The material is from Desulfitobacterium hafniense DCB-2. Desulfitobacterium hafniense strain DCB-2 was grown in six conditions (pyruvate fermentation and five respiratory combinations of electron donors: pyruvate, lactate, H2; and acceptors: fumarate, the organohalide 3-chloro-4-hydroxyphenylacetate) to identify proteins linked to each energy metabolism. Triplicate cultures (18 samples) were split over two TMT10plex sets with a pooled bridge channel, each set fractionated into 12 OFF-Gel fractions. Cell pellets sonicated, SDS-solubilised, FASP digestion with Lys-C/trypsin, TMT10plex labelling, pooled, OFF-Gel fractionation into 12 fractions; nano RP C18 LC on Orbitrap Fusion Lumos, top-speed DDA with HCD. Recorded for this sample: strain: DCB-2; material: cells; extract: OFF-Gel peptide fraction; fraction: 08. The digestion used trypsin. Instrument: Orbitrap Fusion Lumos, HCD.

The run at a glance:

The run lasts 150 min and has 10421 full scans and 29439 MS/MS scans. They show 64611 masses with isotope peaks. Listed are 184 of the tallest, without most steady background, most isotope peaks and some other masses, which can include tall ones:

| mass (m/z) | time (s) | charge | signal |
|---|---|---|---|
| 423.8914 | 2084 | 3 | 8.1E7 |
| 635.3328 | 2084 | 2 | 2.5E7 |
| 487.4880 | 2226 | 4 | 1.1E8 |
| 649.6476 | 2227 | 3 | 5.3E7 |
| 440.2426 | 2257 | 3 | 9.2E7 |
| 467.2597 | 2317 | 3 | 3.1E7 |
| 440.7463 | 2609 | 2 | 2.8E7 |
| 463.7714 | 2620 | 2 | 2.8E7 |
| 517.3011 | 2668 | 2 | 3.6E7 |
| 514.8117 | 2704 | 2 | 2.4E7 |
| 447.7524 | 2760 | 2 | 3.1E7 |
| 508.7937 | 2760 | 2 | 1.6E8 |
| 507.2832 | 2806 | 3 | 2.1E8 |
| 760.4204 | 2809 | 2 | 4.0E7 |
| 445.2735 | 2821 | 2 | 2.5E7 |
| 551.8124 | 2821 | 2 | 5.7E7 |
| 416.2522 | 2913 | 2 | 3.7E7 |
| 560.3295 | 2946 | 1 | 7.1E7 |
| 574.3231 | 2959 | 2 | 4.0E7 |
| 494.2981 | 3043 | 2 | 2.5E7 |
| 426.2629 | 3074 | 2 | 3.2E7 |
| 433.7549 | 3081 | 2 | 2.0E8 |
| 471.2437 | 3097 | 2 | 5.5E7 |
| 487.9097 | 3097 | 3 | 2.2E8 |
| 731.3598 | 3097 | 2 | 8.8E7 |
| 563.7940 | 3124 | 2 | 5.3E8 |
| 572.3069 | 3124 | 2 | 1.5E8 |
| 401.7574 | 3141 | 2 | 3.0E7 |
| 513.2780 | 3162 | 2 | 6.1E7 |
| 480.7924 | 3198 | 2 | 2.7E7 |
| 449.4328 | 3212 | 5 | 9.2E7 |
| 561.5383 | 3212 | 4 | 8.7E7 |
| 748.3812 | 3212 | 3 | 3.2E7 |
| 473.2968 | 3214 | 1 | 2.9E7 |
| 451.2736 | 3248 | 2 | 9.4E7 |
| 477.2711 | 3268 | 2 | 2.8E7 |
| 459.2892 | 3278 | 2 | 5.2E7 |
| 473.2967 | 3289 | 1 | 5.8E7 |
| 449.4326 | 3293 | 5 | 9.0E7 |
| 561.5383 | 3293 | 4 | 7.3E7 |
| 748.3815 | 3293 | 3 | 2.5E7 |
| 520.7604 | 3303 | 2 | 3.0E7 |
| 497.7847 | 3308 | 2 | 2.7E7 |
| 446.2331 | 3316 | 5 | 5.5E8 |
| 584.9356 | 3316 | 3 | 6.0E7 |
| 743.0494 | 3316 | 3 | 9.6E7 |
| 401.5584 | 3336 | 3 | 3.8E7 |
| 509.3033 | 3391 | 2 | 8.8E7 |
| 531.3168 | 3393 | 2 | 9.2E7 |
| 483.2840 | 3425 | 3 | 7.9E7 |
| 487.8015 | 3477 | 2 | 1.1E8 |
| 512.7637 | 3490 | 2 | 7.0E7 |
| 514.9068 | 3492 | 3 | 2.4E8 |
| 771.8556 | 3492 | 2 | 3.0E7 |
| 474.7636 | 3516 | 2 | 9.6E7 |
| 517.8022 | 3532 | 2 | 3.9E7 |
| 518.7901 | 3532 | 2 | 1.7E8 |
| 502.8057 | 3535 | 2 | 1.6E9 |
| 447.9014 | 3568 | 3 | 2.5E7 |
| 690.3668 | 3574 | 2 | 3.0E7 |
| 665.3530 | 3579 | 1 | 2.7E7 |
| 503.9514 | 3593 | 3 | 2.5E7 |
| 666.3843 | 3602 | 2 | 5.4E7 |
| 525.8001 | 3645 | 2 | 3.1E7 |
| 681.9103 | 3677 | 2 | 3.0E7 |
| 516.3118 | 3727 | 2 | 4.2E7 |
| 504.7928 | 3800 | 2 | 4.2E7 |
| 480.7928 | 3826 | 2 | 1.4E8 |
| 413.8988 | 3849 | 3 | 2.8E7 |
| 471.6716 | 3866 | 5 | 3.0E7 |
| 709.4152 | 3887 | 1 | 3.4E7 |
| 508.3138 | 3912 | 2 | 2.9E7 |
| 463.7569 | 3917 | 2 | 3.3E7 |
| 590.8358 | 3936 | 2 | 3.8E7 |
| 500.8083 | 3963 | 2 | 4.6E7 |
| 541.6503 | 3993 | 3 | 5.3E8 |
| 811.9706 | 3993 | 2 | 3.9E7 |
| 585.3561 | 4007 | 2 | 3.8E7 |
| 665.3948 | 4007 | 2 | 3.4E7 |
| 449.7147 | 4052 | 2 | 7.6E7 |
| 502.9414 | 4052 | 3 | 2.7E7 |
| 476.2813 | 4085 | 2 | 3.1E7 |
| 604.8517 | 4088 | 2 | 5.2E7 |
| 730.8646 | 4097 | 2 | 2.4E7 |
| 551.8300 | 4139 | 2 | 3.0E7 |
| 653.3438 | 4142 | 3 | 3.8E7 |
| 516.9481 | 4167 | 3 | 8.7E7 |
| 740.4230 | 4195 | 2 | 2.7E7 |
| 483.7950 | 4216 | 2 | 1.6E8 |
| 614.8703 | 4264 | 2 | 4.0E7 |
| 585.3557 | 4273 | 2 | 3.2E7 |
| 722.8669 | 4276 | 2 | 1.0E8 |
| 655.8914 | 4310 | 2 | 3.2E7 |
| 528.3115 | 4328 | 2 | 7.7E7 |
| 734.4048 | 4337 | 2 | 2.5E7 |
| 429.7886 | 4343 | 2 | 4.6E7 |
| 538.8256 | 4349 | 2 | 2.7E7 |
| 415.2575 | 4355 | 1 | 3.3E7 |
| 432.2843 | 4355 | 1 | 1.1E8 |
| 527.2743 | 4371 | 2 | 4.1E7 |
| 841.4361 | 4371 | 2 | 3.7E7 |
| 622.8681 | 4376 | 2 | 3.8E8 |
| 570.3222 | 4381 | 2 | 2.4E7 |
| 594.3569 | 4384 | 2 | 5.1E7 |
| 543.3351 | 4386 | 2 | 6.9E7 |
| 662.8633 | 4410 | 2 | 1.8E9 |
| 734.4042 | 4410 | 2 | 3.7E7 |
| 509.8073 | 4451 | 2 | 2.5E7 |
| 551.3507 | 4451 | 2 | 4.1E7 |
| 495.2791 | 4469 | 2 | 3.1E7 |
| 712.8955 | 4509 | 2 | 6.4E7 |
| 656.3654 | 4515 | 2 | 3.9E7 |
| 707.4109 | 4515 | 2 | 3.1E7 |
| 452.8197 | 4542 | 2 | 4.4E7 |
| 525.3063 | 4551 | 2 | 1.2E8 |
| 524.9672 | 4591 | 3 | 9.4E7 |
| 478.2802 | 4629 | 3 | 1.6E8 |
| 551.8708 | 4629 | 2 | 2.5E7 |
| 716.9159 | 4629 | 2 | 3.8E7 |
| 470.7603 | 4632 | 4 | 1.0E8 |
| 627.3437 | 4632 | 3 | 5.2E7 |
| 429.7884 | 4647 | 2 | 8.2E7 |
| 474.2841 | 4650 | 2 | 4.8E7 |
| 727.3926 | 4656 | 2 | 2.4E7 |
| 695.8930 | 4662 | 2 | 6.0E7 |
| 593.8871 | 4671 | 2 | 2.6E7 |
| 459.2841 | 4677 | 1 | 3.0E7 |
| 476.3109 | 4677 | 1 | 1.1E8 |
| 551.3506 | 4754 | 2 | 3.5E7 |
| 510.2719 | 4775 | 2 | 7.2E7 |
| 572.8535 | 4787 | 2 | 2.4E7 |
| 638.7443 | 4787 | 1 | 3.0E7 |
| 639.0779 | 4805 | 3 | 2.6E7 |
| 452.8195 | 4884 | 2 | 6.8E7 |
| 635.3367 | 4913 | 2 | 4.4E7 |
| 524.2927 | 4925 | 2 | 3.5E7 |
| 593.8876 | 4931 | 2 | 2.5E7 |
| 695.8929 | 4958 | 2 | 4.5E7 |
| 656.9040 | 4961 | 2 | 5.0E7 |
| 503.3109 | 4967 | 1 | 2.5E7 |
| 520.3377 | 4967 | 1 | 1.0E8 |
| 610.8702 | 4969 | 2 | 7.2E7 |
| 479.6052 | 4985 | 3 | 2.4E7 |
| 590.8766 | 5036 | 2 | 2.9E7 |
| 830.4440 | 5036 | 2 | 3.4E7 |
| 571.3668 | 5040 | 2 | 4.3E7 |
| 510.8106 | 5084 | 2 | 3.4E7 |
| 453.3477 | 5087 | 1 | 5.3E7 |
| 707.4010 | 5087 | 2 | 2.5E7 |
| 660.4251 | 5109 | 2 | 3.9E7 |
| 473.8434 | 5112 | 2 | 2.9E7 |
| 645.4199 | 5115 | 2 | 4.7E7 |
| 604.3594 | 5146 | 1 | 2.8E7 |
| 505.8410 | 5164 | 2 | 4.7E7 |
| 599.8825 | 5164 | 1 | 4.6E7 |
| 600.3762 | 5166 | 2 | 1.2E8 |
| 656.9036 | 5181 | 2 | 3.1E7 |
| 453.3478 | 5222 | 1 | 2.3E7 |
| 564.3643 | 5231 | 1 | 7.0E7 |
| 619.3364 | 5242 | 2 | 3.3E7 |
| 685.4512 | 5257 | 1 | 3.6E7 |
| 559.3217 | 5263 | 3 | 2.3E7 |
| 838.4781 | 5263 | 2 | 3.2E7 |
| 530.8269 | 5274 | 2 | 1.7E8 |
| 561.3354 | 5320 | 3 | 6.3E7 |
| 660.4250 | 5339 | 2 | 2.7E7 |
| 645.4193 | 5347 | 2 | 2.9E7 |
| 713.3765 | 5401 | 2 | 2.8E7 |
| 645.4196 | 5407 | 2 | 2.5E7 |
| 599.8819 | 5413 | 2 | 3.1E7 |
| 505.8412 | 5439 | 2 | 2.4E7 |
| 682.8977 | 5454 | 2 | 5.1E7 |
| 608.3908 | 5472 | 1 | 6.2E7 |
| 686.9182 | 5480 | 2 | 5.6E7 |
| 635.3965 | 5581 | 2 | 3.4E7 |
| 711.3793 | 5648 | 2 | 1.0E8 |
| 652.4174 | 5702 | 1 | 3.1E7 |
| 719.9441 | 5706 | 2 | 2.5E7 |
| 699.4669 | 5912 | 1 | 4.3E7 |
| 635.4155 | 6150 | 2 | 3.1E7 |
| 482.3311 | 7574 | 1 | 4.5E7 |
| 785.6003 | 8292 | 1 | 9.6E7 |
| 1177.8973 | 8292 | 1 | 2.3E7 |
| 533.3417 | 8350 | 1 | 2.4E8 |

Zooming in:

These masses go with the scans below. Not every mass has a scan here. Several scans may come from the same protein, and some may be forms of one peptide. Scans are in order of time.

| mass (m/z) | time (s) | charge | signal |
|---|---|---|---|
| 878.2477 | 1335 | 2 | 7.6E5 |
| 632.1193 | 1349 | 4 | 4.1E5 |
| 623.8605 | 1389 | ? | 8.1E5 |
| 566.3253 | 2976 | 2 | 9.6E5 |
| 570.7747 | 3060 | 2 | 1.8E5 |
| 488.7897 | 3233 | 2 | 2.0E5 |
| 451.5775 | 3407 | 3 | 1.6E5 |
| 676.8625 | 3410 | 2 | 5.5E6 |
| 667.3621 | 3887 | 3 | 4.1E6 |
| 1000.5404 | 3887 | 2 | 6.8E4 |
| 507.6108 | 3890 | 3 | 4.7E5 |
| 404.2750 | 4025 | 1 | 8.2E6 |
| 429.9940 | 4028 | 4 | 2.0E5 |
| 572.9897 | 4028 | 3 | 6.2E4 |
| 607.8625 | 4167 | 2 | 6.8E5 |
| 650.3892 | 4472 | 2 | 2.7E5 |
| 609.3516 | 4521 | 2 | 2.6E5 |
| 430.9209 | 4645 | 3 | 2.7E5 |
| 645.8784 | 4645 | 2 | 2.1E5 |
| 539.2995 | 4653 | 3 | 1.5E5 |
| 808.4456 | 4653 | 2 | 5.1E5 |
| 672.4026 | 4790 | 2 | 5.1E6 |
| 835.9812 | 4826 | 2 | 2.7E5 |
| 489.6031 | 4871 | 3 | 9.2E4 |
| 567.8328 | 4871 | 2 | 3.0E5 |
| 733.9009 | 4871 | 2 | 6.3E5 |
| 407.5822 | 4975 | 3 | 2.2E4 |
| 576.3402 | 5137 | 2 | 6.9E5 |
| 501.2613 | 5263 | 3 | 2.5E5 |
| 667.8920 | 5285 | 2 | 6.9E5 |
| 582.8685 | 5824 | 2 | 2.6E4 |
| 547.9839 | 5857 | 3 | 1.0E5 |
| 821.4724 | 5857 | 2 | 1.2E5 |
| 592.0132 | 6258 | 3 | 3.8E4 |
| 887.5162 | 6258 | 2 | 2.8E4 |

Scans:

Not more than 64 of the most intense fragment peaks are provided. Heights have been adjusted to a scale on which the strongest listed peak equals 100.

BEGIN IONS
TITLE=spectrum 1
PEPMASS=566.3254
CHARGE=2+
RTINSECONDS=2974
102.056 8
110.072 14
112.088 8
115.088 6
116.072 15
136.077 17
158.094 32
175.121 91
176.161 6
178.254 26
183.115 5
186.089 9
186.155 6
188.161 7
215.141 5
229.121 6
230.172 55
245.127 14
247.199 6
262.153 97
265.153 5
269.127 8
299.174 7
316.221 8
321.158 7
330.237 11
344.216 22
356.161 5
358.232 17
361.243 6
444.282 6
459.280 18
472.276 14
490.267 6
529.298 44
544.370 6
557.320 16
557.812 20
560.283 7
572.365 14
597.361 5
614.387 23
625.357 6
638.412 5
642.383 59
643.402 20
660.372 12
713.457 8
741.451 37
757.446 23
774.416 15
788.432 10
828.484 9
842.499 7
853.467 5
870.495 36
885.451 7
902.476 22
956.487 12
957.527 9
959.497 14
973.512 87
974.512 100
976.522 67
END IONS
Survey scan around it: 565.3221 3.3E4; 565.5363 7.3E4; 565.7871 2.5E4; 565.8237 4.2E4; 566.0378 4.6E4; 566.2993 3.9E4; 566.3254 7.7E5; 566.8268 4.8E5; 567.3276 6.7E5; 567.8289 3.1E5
Candidate sequences:
1. (tmt)-NQGIVESR: 99%
Protein: Transcriptional regulator, ArsR family (Dhaf_1216, B8G158)
Fragment annotation: y(1) +R 175.121, y(2) +S 262.153, y(4) +VE 490.267, y(6) +GI 660.372, y(7) +Q 788.432, b(1) +(tmt)-N 344.216, b(2) +Q 472.276, b(3) +G 529.298, b(4) +I 642.383, b(5) +V 741.451, b(6) +E 870.495, b(7) +S 957.527, y(1)-NH3 158.094, y(2)-NH3 245.127, b(4)-NH3 625.357, b(6)-NH3 853.467, a(1) 316.221, a(2) 444.282, a(4) 614.387, a(5) 713.457, a(6) 842.499, parent-H2O++ 557.320, parent-NH3++ 557.812, int(QG) 186.089, int(VE) 229.121, int(QGI) 299.174, imm(E) 102.056, imm(R-NH3) 112.088, cleaved tag 230.172

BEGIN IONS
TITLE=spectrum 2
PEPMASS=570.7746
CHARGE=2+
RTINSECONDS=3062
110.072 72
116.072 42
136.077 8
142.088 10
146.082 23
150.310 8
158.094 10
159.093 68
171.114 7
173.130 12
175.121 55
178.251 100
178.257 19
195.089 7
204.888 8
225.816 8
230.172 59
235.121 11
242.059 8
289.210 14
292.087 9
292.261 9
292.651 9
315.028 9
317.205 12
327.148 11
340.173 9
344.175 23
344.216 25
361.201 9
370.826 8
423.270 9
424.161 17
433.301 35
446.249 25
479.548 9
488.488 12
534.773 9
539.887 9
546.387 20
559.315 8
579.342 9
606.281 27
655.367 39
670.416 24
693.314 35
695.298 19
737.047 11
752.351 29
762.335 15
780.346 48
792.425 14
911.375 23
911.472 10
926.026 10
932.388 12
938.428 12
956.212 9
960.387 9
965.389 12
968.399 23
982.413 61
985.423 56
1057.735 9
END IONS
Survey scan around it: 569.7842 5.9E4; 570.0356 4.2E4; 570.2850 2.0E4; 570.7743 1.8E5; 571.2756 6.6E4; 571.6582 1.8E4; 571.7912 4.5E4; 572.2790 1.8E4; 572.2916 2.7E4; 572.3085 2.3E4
Candidate sequences:
1. (tmt)-SEC(cam)SSWR: 99%
Protein: Superfamily I DNA/RNA helicase (Dhaf_0634, B8FV53)
Fragment annotation: y(1) +R 175.121, y(2) +W 361.201, y(5) +C(cam)SS 695.298, b(1) +(tmt)-S 317.205, b(2) +E 446.249, b(3) +C(cam) 606.281, b(4) +S 693.314, b(5) +S 780.346, y(1)-NH3 158.094, y(2)-NH3 344.175, b(5)-H2O 762.335, a(1) 289.210, a(5) 752.351, imm(W) 159.093, cleaved tag 230.172

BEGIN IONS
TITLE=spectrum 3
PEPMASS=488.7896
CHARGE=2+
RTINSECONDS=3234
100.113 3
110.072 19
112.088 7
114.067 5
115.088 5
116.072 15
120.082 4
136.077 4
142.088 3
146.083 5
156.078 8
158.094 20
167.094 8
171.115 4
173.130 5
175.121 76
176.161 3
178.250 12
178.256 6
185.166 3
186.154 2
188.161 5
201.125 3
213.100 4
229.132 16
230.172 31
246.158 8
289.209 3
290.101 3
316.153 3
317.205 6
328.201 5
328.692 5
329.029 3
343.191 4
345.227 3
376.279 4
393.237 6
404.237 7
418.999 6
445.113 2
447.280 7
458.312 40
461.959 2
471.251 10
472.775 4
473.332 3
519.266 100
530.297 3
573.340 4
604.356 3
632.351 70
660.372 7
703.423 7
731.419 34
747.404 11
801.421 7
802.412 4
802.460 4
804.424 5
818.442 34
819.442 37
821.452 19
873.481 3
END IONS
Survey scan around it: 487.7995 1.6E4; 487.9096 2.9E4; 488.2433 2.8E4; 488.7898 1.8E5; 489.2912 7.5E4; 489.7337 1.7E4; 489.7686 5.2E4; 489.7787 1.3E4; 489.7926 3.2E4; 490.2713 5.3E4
Candidate sequences:
1. (tmt)-SSDLVAR: 99%
Protein: Stage 0 sporulation protein A homolog (Dhaf_1561, B8FP86)
Fragment annotation: y(1) +R 175.121, y(2) +A 246.158, y(3) +V 345.227, y(4) +L 458.312, y(5) +D 573.340, y(6) +S 660.372, b(1) +(tmt)-S 317.205, b(2) +S 404.237, b(3) +D 519.266, b(4) +L 632.351, b(5) +V 731.419, b(6) +A 802.460, y(1)-NH3 158.094, y(2)-NH3 229.132, y(3)-NH3 328.201, a(1) 289.209, a(4) 604.356, a(5) 703.423, int(VA) 171.115, int(SDL) 316.153, imm(R-NH3) 112.088, cleaved tag 230.172

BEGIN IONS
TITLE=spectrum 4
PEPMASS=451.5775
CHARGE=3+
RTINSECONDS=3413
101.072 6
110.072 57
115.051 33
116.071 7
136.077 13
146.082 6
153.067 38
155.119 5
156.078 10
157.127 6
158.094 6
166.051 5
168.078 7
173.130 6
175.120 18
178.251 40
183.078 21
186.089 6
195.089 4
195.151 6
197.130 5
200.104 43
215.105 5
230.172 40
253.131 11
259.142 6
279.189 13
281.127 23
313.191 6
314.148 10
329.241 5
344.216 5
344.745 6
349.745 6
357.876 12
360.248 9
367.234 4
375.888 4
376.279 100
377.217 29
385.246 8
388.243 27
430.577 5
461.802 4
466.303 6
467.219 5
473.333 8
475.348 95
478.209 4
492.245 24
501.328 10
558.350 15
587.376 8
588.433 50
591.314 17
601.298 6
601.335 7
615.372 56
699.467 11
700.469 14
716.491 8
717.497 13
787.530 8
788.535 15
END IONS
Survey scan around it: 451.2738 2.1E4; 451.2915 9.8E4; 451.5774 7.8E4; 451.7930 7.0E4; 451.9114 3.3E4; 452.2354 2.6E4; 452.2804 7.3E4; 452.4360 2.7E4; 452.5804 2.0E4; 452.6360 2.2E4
Candidate sequences:
1. (tmt)-GTIGGM(ox)VDTTR: 99%
Protein: FAD-dependent pyridine nucleotide-disulphide oxidoreductase (Dhaf_0851, B8FX28)
Fragment annotation: y(1) +R 175.120, y(3) +TT 377.217, y(4) +D 492.245, y(5) +V 591.314, b(2) +(tmt)-GT 388.243, b(3) +I 501.328, b(4) +G 558.350, b(5) +G 615.372, y(1)-NH3 158.094, y(2)-NH3 259.142, a(2) 360.248, a(3) 473.333, a(5) 587.376, cleaved tag 230.172

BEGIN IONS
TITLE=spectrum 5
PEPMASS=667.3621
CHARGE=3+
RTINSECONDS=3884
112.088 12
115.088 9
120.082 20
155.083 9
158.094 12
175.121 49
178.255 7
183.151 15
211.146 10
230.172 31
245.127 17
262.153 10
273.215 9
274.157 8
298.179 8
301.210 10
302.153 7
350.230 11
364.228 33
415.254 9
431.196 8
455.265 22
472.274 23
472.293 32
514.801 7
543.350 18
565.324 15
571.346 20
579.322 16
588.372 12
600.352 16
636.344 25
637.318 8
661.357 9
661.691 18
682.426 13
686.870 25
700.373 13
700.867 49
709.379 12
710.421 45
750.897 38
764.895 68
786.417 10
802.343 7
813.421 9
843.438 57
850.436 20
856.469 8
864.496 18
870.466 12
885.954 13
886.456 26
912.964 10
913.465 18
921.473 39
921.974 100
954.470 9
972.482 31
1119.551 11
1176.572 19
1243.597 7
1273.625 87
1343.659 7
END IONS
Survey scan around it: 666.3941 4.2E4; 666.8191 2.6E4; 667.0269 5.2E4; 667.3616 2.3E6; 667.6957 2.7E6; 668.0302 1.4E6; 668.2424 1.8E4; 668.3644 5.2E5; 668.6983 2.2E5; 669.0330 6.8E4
Candidate sequences:
1. (tmt)-AGGGVRPGFEGGQ(deam)QPLSR: 95%
Protein: Large ribosomal subunit protein uL15 (rplO, B8G1Y5)
Fragment annotation: y(1) +R 175.121, y(2) +S 262.153, y(4) +PL 472.293, y(5) +Q 600.352, y(7) +GQ(deam) 786.417, y(8) +G 843.438, y(9) +E 972.482, y(10) +F 1119.551, y(11) +G 1176.572, y(12) +P 1273.625, y(12)++ 637.318, y(17)++ 850.436, b(1) +(tmt)-A 301.210, b(3) +GG 415.254, b(4) +G 472.274, b(5) +V 571.346, b(6)++ +R 364.228, b(9)++ +PGF 514.801, b(10)++ +E 579.322, b(12)++ +GG 636.344, b(13)++ +Q(deam) 700.867, b(14)++ +Q 764.895, b(15)++ +P 813.421, y(1)-NH3 158.094, y(2)-NH3 245.127, y(4)-NH3 455.265, y(9)-H2O 954.470, b(6)-NH3 710.421, b(8)-NH3 864.496, a(1) 273.215, a(5) 543.350, parent-H2O+++ 661.357, parent-NH3+++ 661.691, int(PG) 155.083, int(PL-CO) 183.151, int(PL) 211.146, int(PLS) 298.179, int(PGF) 302.153, int(PGFE) 431.196, imm(R-NH3) 112.088, imm(F) 120.082, cleaved tag 230.172

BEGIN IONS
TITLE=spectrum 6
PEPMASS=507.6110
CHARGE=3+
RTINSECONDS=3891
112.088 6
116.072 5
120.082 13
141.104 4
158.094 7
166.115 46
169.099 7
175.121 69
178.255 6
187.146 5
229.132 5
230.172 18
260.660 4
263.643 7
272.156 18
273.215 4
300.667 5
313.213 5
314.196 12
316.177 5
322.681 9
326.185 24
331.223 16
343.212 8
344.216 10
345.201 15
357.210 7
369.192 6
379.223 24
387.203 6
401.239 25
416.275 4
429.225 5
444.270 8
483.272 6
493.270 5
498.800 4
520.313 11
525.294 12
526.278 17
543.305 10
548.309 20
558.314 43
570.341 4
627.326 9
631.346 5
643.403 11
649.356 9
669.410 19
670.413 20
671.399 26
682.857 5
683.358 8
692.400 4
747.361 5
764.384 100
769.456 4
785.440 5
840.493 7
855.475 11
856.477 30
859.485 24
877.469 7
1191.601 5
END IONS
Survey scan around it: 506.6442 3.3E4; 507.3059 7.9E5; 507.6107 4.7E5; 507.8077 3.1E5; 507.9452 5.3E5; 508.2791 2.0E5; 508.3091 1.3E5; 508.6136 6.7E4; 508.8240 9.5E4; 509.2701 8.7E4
Candidate sequences:
1. (tmt)-NGFTDITPDRR: 99%
Protein: L-lactate permease (Dhaf_3390, B8G2Q8)
Fragment annotation: y(1) +R 175.121, y(2) +R 331.223, y(2)++ 166.115, y(4) +PD 543.305, y(4)++ 272.156, y(5)++ +T 322.681, y(6)++ +I 379.223, b(1) +(tmt)-N 344.216, b(2) +G 401.239, b(3) +F 548.309, b(4) +T 649.356, b(5) +D 764.384, b(6) +I 877.469, y(1)-NH3 158.094, y(2)-H2O 313.213, y(2)-NH3 314.196, y(3)-NH3 429.225, y(4)-H2O 525.294, y(4)-NH3 526.278, y(4)-NH3++ 263.643, y(5)-NH3 627.326, b(4)-H2O 631.346, b(5)-NH3 747.361, a(3) 520.313, int(PDR) 369.192, imm(R-NH3) 112.088, imm(F) 120.082, cleaved tag 230.172

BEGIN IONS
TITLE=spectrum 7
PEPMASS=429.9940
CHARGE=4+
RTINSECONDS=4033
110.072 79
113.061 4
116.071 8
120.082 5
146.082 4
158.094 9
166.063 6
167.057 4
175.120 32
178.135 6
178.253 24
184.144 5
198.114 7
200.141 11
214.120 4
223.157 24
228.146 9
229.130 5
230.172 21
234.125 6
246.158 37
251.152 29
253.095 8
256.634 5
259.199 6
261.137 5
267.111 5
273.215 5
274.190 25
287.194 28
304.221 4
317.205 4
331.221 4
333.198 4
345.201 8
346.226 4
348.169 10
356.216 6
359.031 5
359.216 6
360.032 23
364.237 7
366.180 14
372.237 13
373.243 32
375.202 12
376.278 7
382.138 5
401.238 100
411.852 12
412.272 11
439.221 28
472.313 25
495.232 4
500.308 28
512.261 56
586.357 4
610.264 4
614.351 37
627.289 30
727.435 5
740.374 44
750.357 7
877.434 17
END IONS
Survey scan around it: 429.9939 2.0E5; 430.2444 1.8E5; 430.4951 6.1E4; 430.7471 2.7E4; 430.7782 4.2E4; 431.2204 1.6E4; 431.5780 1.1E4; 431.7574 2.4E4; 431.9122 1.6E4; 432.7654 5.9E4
Candidate sequences:
1. (tmt)-GNVNLIHLDHEAR: 99%
Protein: Molybdopterin oxidoreductase (Dhaf_1886, B8FQN7)
Fragment annotation: y(1) +R 175.120, y(2) +A 246.158, y(3) +E 375.202, y(4) +H 512.261, y(4)++ 256.634, y(5) +D 627.289, y(6) +L 740.374, y(7) +H 877.434, y(7)++ 439.221, b(1) +(tmt)-G 287.194, b(2) +N 401.238, b(3) +V 500.308, b(4) +N 614.351, b(5) +L 727.435, y(1)-NH3 158.094, y(2)-H2O 228.146, y(2)-NH3 229.130, y(4)-NH3 495.232, y(5)-NH3 610.264, a(1) 259.199, a(2) 373.243, a(3) 472.313, a(4) 586.357, int(NV) 214.120, int(IH-CO) 223.157, int(IH) 251.152, int(DH) 253.095, int(HE) 267.111, int(LIH) 364.237, int(HLD) 366.180, int(DHE) 382.138, imm(H) 110.072, cleaved tag 230.172

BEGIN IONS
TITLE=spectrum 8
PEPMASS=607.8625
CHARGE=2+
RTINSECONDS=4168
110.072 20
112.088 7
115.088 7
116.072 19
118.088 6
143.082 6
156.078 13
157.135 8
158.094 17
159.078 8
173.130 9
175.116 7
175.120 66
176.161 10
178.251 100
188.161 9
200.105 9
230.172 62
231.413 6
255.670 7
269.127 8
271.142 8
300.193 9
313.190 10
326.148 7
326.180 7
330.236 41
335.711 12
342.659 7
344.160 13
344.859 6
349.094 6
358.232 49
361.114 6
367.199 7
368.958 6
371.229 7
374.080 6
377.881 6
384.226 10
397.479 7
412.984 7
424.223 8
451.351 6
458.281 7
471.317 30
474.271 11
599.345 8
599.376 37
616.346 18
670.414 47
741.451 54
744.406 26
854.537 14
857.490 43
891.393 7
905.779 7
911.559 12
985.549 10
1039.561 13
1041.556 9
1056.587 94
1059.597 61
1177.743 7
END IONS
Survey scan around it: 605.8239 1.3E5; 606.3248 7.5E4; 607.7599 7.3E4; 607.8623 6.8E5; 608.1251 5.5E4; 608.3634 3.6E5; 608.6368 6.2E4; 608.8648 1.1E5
Candidate sequences:
1. (tmt)-QLQAALGER: 99%
Protein: L-seryl-tRNA(Sec) selenium transferase (selA, B8FUK2)
Fragment annotation: y(1) +R 175.120, y(4) +LGE 474.271, y(6) +AA 616.346, y(7) +Q 744.406, y(8) +L 857.490, b(1) +(tmt)-Q 358.232, b(2) +L 471.317, b(3) +Q 599.376, b(4) +A 670.414, b(5) +A 741.451, b(6) +L 854.537, b(7) +G 911.559, y(1)-NH3 158.094, y(3)-NH3 344.160, a(1) 330.236, parent-NH3++ 599.345, int(AA-CO) 115.088, int(AA) 143.082, int(QA) 200.105, int(QAA) 271.142, int(LQA) 313.190, int(LQAA) 384.226, imm(R-NH3) 112.088, cleaved tag 230.172

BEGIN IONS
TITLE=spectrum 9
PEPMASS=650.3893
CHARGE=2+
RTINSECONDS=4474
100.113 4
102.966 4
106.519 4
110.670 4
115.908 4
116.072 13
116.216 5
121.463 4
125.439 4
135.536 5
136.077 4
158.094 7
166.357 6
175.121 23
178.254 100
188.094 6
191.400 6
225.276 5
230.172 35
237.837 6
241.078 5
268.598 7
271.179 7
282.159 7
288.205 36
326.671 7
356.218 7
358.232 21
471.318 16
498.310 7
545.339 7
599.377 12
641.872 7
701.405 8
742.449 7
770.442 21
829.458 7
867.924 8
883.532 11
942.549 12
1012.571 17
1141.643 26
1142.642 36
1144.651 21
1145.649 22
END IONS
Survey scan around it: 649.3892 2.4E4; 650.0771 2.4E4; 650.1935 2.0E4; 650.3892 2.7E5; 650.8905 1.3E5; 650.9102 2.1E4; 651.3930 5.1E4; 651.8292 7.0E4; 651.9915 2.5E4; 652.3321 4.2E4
Candidate sequences:
1. (tmt)-QLQGNLELR: 99%
Protein: B3/4 domain protein (Dhaf_2205, B8FSM8)
Fragment annotation: y(1) +R 175.121, y(2) +L 288.205, y(6) 701.405, y(7) +Q 829.458, y(8) +L 942.549, b(1) +(tmt)-Q 358.232, b(2) +L 471.318, b(3) +Q 599.377, b(5) +GN 770.442, b(6) +L 883.532, b(7) +E 1012.571, y(1)-NH3 158.094, y(2)-NH3 271.179, a(5) 742.449, parent-NH3++ 641.872, cleaved tag 230.172

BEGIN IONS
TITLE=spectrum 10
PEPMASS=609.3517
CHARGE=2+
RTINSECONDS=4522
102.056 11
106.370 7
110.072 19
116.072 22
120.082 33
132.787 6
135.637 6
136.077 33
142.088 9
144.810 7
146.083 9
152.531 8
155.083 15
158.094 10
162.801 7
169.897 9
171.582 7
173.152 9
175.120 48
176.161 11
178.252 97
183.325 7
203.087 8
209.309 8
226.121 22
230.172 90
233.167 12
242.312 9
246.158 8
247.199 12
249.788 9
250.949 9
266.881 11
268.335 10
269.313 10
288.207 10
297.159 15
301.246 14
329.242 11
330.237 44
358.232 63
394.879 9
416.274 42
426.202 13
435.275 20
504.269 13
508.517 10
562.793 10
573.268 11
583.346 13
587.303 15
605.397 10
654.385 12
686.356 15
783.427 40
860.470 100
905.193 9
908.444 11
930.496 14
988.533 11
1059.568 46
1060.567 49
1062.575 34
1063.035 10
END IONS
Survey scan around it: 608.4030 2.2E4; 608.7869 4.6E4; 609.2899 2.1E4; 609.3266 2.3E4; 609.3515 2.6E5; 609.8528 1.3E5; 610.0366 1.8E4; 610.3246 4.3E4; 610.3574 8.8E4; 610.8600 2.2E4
Candidate sequences:
1. (tmt)-QPGAAEFLR: 99%
Protein: Transcriptional regulator, MerR family (Dhaf_1083, B8FZR9)
Fragment annotation: y(1) +R 175.120, y(2) +L 288.207, y(3) +F 435.275, y(8) 860.470, b(1) +(tmt)-Q 358.232, b(4) +PGA 583.346, b(5) +A 654.385, b(6) +E 783.427, b(7) +F 930.496, y(1)-NH3 158.094, a(1) 330.237, int(PGA) 226.121, int(PGAA) 297.159, int(PGAAE) 426.202, int(PGAAEF) 573.268, imm(E) 102.056, imm(F) 120.082, cleaved tag 230.172

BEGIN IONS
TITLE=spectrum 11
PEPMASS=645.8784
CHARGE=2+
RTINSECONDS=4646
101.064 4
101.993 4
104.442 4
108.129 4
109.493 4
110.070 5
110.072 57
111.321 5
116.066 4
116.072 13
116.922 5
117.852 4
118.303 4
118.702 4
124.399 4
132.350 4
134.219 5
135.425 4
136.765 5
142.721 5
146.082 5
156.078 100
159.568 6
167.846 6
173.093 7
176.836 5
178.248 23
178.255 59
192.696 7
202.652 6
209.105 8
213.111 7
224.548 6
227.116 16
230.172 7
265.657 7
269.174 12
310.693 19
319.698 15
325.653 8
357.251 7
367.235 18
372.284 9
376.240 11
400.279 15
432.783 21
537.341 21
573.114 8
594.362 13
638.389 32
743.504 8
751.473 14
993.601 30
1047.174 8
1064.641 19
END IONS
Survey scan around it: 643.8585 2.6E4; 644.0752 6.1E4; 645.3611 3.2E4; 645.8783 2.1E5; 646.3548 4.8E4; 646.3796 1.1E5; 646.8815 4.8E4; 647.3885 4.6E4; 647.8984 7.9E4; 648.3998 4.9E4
Candidate sequences:
1. (tmt)-GLHTLLEAAH: 99%
Protein: Glycosyl transferase group 1 (Dhaf_4759, B8FZ02)
Fragment annotation: y(1) +H 156.078, y(2) +A 227.116, b(2) +(tmt)-GL 400.279, b(3) +H 537.341, b(4) +T 638.389, b(5) +L 751.473, b(5)++ 376.240, b(6)++ +L 432.783, b(7) +E 993.601, b(8) +A 1064.641, y(2)-H2O 209.105, b(5)-H2O++ 367.235, a(2) 372.284, imm(H) 110.072, cleaved tag 230.172

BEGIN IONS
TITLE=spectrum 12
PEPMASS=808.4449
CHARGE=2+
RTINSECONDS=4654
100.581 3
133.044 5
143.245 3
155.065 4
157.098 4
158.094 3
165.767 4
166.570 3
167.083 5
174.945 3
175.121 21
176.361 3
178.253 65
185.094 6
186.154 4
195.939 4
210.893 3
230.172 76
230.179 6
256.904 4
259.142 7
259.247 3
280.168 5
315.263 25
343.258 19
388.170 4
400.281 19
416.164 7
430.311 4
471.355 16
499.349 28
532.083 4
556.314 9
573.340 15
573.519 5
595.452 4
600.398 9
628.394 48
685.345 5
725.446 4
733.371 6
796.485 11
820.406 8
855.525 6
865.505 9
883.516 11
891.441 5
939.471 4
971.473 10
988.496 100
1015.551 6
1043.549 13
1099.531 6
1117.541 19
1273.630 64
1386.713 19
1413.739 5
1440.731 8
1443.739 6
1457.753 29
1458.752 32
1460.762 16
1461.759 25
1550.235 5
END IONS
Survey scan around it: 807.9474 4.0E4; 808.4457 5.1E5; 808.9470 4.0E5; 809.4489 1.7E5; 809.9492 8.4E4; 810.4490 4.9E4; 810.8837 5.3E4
Candidate sequences:
1. (tmt)-IGVEPASC(cam)PSLTR: 99%
Protein: tryptophan synthase (Dhaf_0861, B8FX38)
Fragment annotation: y(1) +R 175.121, y(5) 573.340, y(6) +C(cam) 733.371, y(7) +S 820.406, y(8) +A 891.441, y(9) +P 988.496, y(10) +E 1117.541, y(12) +GV 1273.630, b(1) +(tmt)-I 343.258, b(2) +G 400.281, b(3) +V 499.349, b(4) +E 628.394, b(5) +P 725.446, b(6) +A 796.485, b(7) +S 883.516, b(8) +C(cam) 1043.549, y(1)-NH3 158.094, y(2)-NH3 259.142, y(5)-NH3 556.314, y(9)-NH3 971.473, y(10)-H2O 1099.531, b(7)-H2O 865.505, a(1) 315.263, a(3) 471.355, a(4) 600.398, a(7) 855.525, a(8) 1015.551, int(GV) 157.098, int(PS-H2O) 167.083, int(PS) 185.094, int(PASC(cam)) 416.164, imm(C(cam)) 133.044, cleaved tag 230.172

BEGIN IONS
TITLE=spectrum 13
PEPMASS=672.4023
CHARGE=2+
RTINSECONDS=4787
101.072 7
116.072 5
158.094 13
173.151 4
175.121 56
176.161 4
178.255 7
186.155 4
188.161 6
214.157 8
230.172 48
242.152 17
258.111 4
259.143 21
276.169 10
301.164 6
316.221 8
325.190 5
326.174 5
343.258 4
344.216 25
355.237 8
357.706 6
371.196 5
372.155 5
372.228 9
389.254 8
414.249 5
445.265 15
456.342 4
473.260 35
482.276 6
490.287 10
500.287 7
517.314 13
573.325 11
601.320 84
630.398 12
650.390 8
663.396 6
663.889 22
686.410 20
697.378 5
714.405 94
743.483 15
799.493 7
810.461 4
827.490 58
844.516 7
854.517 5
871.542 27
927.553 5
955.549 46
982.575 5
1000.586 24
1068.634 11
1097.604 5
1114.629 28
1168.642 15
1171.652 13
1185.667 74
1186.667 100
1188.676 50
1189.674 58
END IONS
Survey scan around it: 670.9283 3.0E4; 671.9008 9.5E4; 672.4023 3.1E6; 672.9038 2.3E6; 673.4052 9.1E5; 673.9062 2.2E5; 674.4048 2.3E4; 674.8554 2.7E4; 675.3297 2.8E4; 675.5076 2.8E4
Candidate sequences:
1. (tmt)-NEQLIQLTR: 99%
Protein: Protein serine/threonine phosphatase (Dhaf_3847, B8FS75)
Fragment annotation: y(1) +R 175.121, y(2) +T 276.169, y(3) +L 389.254, y(4) +Q 517.314, y(5) +I 630.398, y(6) +L 743.483, y(7) +Q 871.542, y(8) +E 1000.586, b(1) +(tmt)-N 344.216, b(2) +E 473.260, b(3) +Q 601.320, b(4) +L 714.405, b(5) +I 827.490, b(6) +Q 955.549, b(7) +L 1068.634, y(1)-NH3 158.094, y(2)-NH3 259.143, y(3)-NH3 372.228, y(4)-NH3 500.287, y(7)-NH3 854.517, y(8)-H2O 982.575, b(4)-NH3 697.378, b(5)-NH3 810.461, a(1) 316.221, a(2) 445.265, a(3) 573.325, a(4) 686.410, a(5) 799.493, a(6) 927.553, parent-H2O++ 663.396, parent-NH3++ 663.889, int(QL-CO) 214.157, int(QL) 242.152, int(EQ) 258.111, int(QLI) 355.237, int(EQL) 371.196, imm(Q) 101.072, cleaved tag 230.172

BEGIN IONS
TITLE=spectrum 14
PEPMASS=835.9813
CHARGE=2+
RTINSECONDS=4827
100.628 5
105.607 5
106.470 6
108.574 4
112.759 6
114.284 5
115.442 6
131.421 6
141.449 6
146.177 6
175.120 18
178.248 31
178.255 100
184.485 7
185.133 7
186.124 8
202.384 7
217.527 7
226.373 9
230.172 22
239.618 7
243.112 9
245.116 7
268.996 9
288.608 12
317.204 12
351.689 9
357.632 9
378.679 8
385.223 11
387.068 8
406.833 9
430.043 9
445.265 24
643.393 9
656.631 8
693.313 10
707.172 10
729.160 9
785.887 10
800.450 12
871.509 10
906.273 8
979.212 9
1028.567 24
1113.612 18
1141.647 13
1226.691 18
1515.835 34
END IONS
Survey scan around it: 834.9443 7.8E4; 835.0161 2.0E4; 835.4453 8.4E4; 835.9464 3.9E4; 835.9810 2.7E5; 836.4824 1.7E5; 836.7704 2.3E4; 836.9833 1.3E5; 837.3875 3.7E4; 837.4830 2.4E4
Candidate sequences:
1. (tmt)-SQLNQVELQNLR: 99%
Protein: Uncharacterized protein (Dhaf_0015, B8FXX9)
Fragment annotation: y(1) +R 175.120, y(5) 643.393, y(7) +VE 871.509, y(9) +NQ 1113.612, y(10) +L 1226.691, b(1) +(tmt)-S 317.204, b(2) +Q 445.265, b(5) +LNQ 800.450, b(7) +VE 1028.567, b(8) +L 1141.647, y(3)-NH3 385.223, cleaved tag 230.172

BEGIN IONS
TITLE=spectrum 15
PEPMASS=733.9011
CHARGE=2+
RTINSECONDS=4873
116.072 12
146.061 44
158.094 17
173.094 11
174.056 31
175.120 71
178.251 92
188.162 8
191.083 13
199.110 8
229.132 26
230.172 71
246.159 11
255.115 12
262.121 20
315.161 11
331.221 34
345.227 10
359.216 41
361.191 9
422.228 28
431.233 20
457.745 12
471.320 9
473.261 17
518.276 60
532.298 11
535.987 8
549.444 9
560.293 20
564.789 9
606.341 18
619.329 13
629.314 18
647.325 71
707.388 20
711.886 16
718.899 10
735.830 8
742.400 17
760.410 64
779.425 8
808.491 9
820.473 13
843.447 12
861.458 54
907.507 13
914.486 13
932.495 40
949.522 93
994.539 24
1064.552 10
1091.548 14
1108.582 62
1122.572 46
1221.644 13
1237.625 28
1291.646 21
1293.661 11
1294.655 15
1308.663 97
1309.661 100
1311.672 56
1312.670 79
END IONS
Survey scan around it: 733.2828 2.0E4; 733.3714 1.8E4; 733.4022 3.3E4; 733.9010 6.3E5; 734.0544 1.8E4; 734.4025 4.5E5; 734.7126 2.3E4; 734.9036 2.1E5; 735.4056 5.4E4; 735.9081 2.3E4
Candidate sequences:
1. (tmt)-ENSSLTAW(kyn)VAR: 90%
Protein: isochorismate synthase (Dhaf_0469, B8FTY7)
Fragment annotation: y(1) +R 175.120, y(2) +A 246.159, y(3) +V 345.227, y(5) +AW(kyn) 606.341, y(6) +T 707.388, y(7) +L 820.473, y(8) +S 907.507, y(9) +S 994.539, y(10) +N 1108.582, b(1) +(tmt)-E 359.216, b(2) +N 473.261, b(3) +S 560.293, b(4) +S 647.325, b(5) +L 760.410, b(6) +T 861.458, b(7) +A 932.495, b(8) +W(kyn) 1122.572, b(9) +V 1221.644, y(1)-NH3 158.094, y(2)-NH3 229.132, y(4)-NH3 518.276, y(10)-NH3 1091.548, b(4)-H2O 629.314, b(5)-H2O 742.400, b(6)-H2O 843.447, b(7)-H2O 914.486, a(1) 331.221, a(3) 532.298, a(4) 619.329, int(TA) 173.094, int(AW(kyn)) 262.121, int(AW(kyn)V) 361.191, cleaved tag 230.172

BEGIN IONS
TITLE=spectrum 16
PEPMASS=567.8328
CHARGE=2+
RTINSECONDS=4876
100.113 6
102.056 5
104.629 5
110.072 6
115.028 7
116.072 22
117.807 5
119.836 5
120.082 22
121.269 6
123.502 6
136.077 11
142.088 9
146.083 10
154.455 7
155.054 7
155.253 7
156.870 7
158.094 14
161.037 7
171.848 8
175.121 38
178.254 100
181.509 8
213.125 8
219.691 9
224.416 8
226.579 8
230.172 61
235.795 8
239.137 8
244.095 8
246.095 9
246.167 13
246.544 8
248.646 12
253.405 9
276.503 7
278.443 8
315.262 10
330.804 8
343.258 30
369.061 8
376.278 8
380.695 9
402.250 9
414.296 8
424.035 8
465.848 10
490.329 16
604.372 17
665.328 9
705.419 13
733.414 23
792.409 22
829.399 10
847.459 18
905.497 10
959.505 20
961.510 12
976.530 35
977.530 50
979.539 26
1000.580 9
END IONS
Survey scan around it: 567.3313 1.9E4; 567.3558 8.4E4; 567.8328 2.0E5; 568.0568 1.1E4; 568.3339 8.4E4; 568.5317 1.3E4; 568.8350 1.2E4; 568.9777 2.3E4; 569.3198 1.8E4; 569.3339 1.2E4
Candidate sequences:
1. (tmt)-LFNENLR: 95%
Protein: CRISPR-associated endoribonuclease (Dhaf_3942, B8FSG8)
Fragment annotation: y(1) +R 175.121, y(3) +NL 402.250, y(6) +FNE 792.409, b(1) +(tmt)-L 343.258, b(2) +F 490.329, b(3) +N 604.372, b(4) +E 733.414, b(5) +N 847.459, y(1)-NH3 158.094, a(1) 315.262, a(4) 705.419, imm(E) 102.056, imm(F) 120.082, cleaved tag 230.172

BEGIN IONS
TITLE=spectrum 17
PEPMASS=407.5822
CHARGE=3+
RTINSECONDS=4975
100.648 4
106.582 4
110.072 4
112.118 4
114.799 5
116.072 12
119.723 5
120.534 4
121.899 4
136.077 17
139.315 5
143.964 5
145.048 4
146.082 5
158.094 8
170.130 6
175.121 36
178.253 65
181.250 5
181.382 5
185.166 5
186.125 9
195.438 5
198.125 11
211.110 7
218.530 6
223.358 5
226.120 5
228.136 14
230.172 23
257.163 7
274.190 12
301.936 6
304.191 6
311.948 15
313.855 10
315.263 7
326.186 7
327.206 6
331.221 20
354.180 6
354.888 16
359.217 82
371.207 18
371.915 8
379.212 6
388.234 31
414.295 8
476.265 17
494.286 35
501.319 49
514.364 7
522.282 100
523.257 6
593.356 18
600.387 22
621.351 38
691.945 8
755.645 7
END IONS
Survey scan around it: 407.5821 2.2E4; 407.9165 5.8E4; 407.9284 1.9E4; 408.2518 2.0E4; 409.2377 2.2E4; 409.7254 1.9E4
Candidate sequences:
1. (tmt)-EYVVLNVR: 99%
Protein: Large ribosomal subunit protein uL15 (rplO, B8G1Y5)
Fragment annotation: y(1) +R 175.121, y(2) +V 274.190, y(3) +N 388.234, y(4) +L 501.319, y(5) +V 600.387, b(1) +(tmt)-E 359.217, b(2) +Y 522.282, b(3) +V 621.351, y(1)-NH3 158.094, y(2)-NH3 257.163, y(3)-NH3 371.207, a(1) 331.221, a(2) 494.286, a(3) 593.356, int(LN) 228.136, int(VLN) 327.206, imm(Y) 136.077, cleaved tag 230.172

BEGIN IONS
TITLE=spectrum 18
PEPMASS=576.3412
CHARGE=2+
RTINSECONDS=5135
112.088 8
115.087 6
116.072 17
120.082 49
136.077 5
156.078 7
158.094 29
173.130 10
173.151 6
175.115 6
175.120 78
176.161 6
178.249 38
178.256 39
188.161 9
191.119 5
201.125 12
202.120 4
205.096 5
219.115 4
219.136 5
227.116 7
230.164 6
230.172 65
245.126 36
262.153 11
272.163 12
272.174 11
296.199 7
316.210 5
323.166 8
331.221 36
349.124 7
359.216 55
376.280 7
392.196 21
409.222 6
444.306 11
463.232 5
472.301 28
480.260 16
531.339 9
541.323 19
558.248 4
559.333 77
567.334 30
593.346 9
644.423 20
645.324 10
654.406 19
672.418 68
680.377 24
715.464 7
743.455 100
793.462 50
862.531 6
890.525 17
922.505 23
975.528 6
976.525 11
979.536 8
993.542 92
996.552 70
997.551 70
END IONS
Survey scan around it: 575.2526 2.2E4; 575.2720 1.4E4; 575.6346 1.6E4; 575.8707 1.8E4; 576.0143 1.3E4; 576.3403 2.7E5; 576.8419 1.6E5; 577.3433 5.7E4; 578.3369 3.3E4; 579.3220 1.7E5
Candidate sequences:
1. (tmt)-EISIAFSR: 99%
Protein: Superfamily I DNA/RNA helicase (Dhaf_0634, B8FV53)
Fragment annotation: y(1) +R 175.120, y(2) +S 262.153, y(3) +F 409.222, y(4) +A 480.260, y(5) +I 593.346, y(6) +S 680.377, y(7) +I 793.462, b(1) +(tmt)-E 359.216, b(2) +I 472.301, b(3) +S 559.333, b(4) +I 672.418, b(5) +A 743.455, b(6) +F 890.525, y(1)-NH3 158.094, y(2)-NH3 245.126, y(3)-NH3 392.196, y(4)-NH3 463.232, b(3)-H2O 541.323, b(4)-H2O 654.406, a(1) 331.221, a(2) 444.306, a(3) 531.339, a(4) 644.423, a(5) 715.464, a(6) 862.531, parent-H2O++ 567.334, int(IS-CO) 173.130, int(AF-CO) 191.119, int(IS) 201.125, int(AF) 219.115, int(SIA) 272.163, imm(R-NH3) 112.088, imm(F) 120.082, cleaved tag 230.172

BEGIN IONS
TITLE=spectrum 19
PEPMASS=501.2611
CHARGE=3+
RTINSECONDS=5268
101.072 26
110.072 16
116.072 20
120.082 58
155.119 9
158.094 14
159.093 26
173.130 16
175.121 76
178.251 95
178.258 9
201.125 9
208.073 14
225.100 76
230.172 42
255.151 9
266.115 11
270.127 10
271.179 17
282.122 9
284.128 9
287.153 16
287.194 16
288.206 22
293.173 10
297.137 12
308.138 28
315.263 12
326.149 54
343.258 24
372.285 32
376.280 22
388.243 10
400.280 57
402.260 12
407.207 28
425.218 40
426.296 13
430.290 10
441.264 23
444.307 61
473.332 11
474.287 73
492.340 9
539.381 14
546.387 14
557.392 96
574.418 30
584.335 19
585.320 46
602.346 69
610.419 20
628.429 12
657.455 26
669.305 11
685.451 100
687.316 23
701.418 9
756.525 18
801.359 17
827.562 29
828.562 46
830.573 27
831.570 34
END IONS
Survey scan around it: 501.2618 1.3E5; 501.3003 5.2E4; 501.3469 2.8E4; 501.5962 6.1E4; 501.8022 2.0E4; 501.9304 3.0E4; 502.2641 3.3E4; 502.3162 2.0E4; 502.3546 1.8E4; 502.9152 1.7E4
Candidate sequences:
1. SHTVFDNVQWLR: 99%
Protein: Molybdopterin oxidoreductase (Dhaf_1950, B8FR75)
Fragment annotation: y(1) +R 175.121, y(2) +L 288.206, y(3) +W 474.287, y(4) +Q 602.346, y(5) +V 701.418, b(2) +SH 225.100, b(3) +T 326.149, b(4) +V 425.218, b(6) +FD 687.316, b(7) +N 801.359, y(1)-NH3 158.094, y(2)-NH3 271.179, y(4)-H2O 584.335, y(4)-NH3 585.320, b(3)-H2O 308.138, b(4)-H2O 407.207, b(6)-H2O 669.305, imm(Q) 101.072, imm(H) 110.072, imm(F) 120.082, imm(W) 159.093

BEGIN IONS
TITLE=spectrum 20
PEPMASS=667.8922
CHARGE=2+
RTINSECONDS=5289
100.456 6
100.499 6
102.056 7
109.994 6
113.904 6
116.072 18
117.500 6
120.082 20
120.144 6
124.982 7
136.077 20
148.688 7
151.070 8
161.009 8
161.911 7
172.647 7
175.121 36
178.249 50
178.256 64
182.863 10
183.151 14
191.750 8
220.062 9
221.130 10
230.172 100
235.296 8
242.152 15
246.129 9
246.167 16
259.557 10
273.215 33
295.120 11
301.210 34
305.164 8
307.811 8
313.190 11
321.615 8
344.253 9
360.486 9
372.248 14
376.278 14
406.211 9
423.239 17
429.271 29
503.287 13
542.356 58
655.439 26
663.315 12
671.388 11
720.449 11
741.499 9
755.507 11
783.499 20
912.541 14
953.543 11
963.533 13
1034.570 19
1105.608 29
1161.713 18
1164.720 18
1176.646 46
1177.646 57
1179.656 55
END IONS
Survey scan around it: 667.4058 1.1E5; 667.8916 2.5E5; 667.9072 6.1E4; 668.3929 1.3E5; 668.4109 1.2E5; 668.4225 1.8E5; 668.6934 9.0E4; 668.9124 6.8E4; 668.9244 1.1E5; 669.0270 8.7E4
Candidate sequences:
1. (tmt)-AAGLIQETFR: 99%
Protein: Probable 6-oxopurine nucleoside phosphorylase (Dhaf_3766, B8FRM2)
Fragment annotation: y(1) +R 175.121, y(3) +TF 423.239, y(8) 963.533, y(9) +A 1034.570, b(1) +(tmt)-A 301.210, b(2) +A 372.248, b(3) +G 429.271, b(4) +L 542.356, b(5) +I 655.439, b(6) +Q 783.499, b(7) +E 912.541, y(2)-NH3 305.164, y(3)-NH3 406.211, y(5)-NH3 663.315, a(1) 273.215, a(2) 344.253, a(6) 755.507, int(AGL) 242.152, imm(E) 102.056, imm(F) 120.082, cleaved tag 230.172

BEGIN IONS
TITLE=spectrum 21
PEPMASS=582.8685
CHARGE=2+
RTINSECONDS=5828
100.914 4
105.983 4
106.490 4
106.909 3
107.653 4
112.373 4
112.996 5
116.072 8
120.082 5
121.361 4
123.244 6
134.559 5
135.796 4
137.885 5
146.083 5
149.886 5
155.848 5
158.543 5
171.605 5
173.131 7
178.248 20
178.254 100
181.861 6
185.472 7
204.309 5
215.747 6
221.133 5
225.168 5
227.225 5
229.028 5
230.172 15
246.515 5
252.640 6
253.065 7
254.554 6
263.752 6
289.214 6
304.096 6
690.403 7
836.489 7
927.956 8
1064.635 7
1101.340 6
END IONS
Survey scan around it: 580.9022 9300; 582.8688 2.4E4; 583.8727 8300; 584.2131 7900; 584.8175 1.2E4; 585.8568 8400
Candidate sequences: none found

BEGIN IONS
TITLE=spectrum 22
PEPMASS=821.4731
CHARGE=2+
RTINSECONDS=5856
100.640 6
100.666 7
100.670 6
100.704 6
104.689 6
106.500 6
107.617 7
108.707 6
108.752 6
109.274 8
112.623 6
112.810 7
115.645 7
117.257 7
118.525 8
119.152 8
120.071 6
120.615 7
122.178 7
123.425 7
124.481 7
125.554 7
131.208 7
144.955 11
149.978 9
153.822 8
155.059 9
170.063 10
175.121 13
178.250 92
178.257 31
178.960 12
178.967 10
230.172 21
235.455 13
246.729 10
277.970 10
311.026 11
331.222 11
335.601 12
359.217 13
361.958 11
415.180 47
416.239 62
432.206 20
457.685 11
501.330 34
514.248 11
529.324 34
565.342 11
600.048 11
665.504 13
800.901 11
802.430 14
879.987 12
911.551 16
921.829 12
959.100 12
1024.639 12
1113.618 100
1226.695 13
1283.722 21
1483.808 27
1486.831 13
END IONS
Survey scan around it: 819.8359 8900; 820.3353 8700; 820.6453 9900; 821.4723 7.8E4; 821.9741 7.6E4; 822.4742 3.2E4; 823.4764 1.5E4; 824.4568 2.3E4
Candidate sequences:
1. (tmt)-EGIPTIALSVPC(cam)R: 99%
Protein: Peptidase M42 family protein (Dhaf_2767, B8FX72)
Fragment annotation: y(1) +R 175.121, y(3) +PC(cam) 432.206, y(7) 802.430, y(10) +PTI 1113.618, y(11) +I 1226.695, y(12) +G 1283.722, b(1) +(tmt)-E 359.217, b(2) +G 416.239, b(3) +I 529.324, b(7) 911.551, b(8) +L 1024.639, y(3)-NH3 415.180, y(4)-NH3 514.248, a(1) 331.222, a(3) 501.330, cleaved tag 230.172

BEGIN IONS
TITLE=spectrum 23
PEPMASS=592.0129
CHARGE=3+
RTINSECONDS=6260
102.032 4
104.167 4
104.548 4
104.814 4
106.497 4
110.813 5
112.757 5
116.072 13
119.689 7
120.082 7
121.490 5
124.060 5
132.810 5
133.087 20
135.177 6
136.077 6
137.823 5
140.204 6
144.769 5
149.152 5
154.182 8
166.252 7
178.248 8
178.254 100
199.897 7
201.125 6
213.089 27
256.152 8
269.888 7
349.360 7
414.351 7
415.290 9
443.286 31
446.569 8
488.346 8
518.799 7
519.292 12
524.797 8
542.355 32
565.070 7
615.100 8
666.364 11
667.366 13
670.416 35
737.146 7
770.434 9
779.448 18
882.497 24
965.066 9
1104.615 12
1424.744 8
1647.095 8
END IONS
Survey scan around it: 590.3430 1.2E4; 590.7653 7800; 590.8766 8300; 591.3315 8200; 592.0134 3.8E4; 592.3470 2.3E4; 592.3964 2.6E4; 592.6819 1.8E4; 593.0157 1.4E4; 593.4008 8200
Candidate sequences:
1. (tmt)-NVVQPDILFISGSR: 99%
Protein: DNA binding domain protein, excisionase family (Dhaf_2009, B8FRD1)
Fragment annotation: y(5) 519.292, y(6) +F 666.364, y(7) +L 779.448, y(10) +PDI 1104.615, b(2) +(tmt)-NV 443.286, b(3) +V 542.355, b(4) +Q 670.416, b(6) +PD 882.497, a(2) 415.290, imm(F) 120.082

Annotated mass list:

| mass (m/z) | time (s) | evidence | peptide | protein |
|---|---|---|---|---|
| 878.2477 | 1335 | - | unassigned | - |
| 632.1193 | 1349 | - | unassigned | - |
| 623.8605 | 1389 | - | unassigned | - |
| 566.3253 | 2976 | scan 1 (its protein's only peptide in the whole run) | (tmt)-NQGIVESR | Transcriptional regulator, ArsR family (B8G158) (rests on one peptide) |
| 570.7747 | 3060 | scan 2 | (tmt)-SEC(cam)SSWR | Superfamily I DNA/RNA helicase (B8FV53) |
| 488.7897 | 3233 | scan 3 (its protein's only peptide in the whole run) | (tmt)-SSDLVAR | Stage 0 sporulation protein A homolog (B8FP86) (rests on one peptide) |
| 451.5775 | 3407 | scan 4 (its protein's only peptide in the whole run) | (tmt)-GTIGGM(ox)VDTTR | FAD-dependent pyridine nucleotide-disulphide oxidoreductase (B8FX28) (rests on one peptide) |
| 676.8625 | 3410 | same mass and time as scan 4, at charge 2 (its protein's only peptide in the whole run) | (tmt)-GTIGGM(ox)VDTTR | FAD-dependent pyridine nucleotide-disulphide oxidoreductase (B8FX28) (rests on one peptide) |
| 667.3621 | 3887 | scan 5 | (tmt)-AGGGVRPGFEGGQ(deam)QPLSR | rplO |
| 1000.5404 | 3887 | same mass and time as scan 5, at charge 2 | (tmt)-AGGGVRPGFEGGQ(deam)QPLSR | rplO |
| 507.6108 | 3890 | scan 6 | (tmt)-NGFTDITPDRR | L-lactate permease (B8G2Q8) |
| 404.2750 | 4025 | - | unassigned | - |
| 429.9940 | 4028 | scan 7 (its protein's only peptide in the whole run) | (tmt)-GNVNLIHLDHEAR | Molybdopterin oxidoreductase (B8FQN7) (rests on one peptide) |
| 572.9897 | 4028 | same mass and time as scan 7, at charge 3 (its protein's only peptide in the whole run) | (tmt)-GNVNLIHLDHEAR | Molybdopterin oxidoreductase (B8FQN7) (rests on one peptide) |
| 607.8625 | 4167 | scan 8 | (tmt)-QLQAALGER | selA |
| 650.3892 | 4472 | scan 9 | (tmt)-QLQGNLELR | B3/4 domain protein (B8FSM8) |
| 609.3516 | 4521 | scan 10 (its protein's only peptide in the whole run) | (tmt)-QPGAAEFLR | Transcriptional regulator, MerR family (B8FZR9) (rests on one peptide) |
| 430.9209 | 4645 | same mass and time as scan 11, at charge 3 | (tmt)-GLHTLLEAAH | Glycosyl transferase group 1 (B8FZ02) |
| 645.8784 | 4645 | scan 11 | (tmt)-GLHTLLEAAH | Glycosyl transferase group 1 (B8FZ02) |
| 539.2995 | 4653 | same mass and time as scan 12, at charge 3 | (tmt)-IGVEPASC(cam)PSLTR | tryptophan synthase (B8FX38) |
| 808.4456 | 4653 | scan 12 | (tmt)-IGVEPASC(cam)PSLTR | tryptophan synthase (B8FX38) |
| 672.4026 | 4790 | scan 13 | (tmt)-NEQLIQLTR | Protein serine/threonine phosphatase (B8FS75) |
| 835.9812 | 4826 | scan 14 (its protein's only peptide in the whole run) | (tmt)-SQLNQVELQNLR | Uncharacterized protein (B8FXX9) (rests on one peptide) |
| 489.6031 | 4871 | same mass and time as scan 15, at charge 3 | (tmt)-ENSSLTAW(kyn)VAR | isochorismate synthase (B8FTY7) |
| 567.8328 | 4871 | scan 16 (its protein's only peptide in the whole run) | (tmt)-LFNENLR | CRISPR-associated endoribonuclease (B8FSG8) (rests on one peptide) |
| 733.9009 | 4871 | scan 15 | (tmt)-ENSSLTAW(kyn)VAR | isochorismate synthase (B8FTY7) |
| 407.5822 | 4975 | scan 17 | (tmt)-EYVVLNVR | rplO |
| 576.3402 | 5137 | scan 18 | (tmt)-EISIAFSR | Superfamily I DNA/RNA helicase (B8FV53) |
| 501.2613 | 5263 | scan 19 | SHTVFDNVQWLR | Molybdopterin oxidoreductase (B8FR75) |
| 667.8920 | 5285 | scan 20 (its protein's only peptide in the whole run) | (tmt)-AAGLIQETFR | Probable 6-oxopurine nucleoside phosphorylase (B8FRM2) (rests on one peptide) |
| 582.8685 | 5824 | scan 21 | unassigned | - |
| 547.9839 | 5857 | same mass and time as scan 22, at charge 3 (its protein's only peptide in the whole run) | (tmt)-EGIPTIALSVPC(cam)R | Peptidase M42 family protein (B8FX72) (rests on one peptide) |
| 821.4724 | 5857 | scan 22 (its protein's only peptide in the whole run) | (tmt)-EGIPTIALSVPC(cam)R | Peptidase M42 family protein (B8FX72) (rests on one peptide) |
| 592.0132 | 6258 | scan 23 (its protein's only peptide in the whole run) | (tmt)-NVVQPDILFISGSR | DNA binding domain protein, excisionase family (B8FRD1) (rests on one peptide) |
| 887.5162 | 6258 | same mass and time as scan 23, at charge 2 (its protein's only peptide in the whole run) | (tmt)-NVVQPDILFISGSR | DNA binding domain protein, excisionase family (B8FRD1) (rests on one peptide) |

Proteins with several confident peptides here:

- Scans 2 and 18: 2 peptides of Superfamily I DNA/RNA helicase (Dhaf_0634, B8FV53). These scans cover residues 745-751 and 999-1006 of its 1584 residues.
- Scans 5 and 17: 2 peptides of Large ribosomal subunit protein uL15 (rplO, B8G1Y5). These scans cover residues 42-59 and 73-80 of its 147 residues.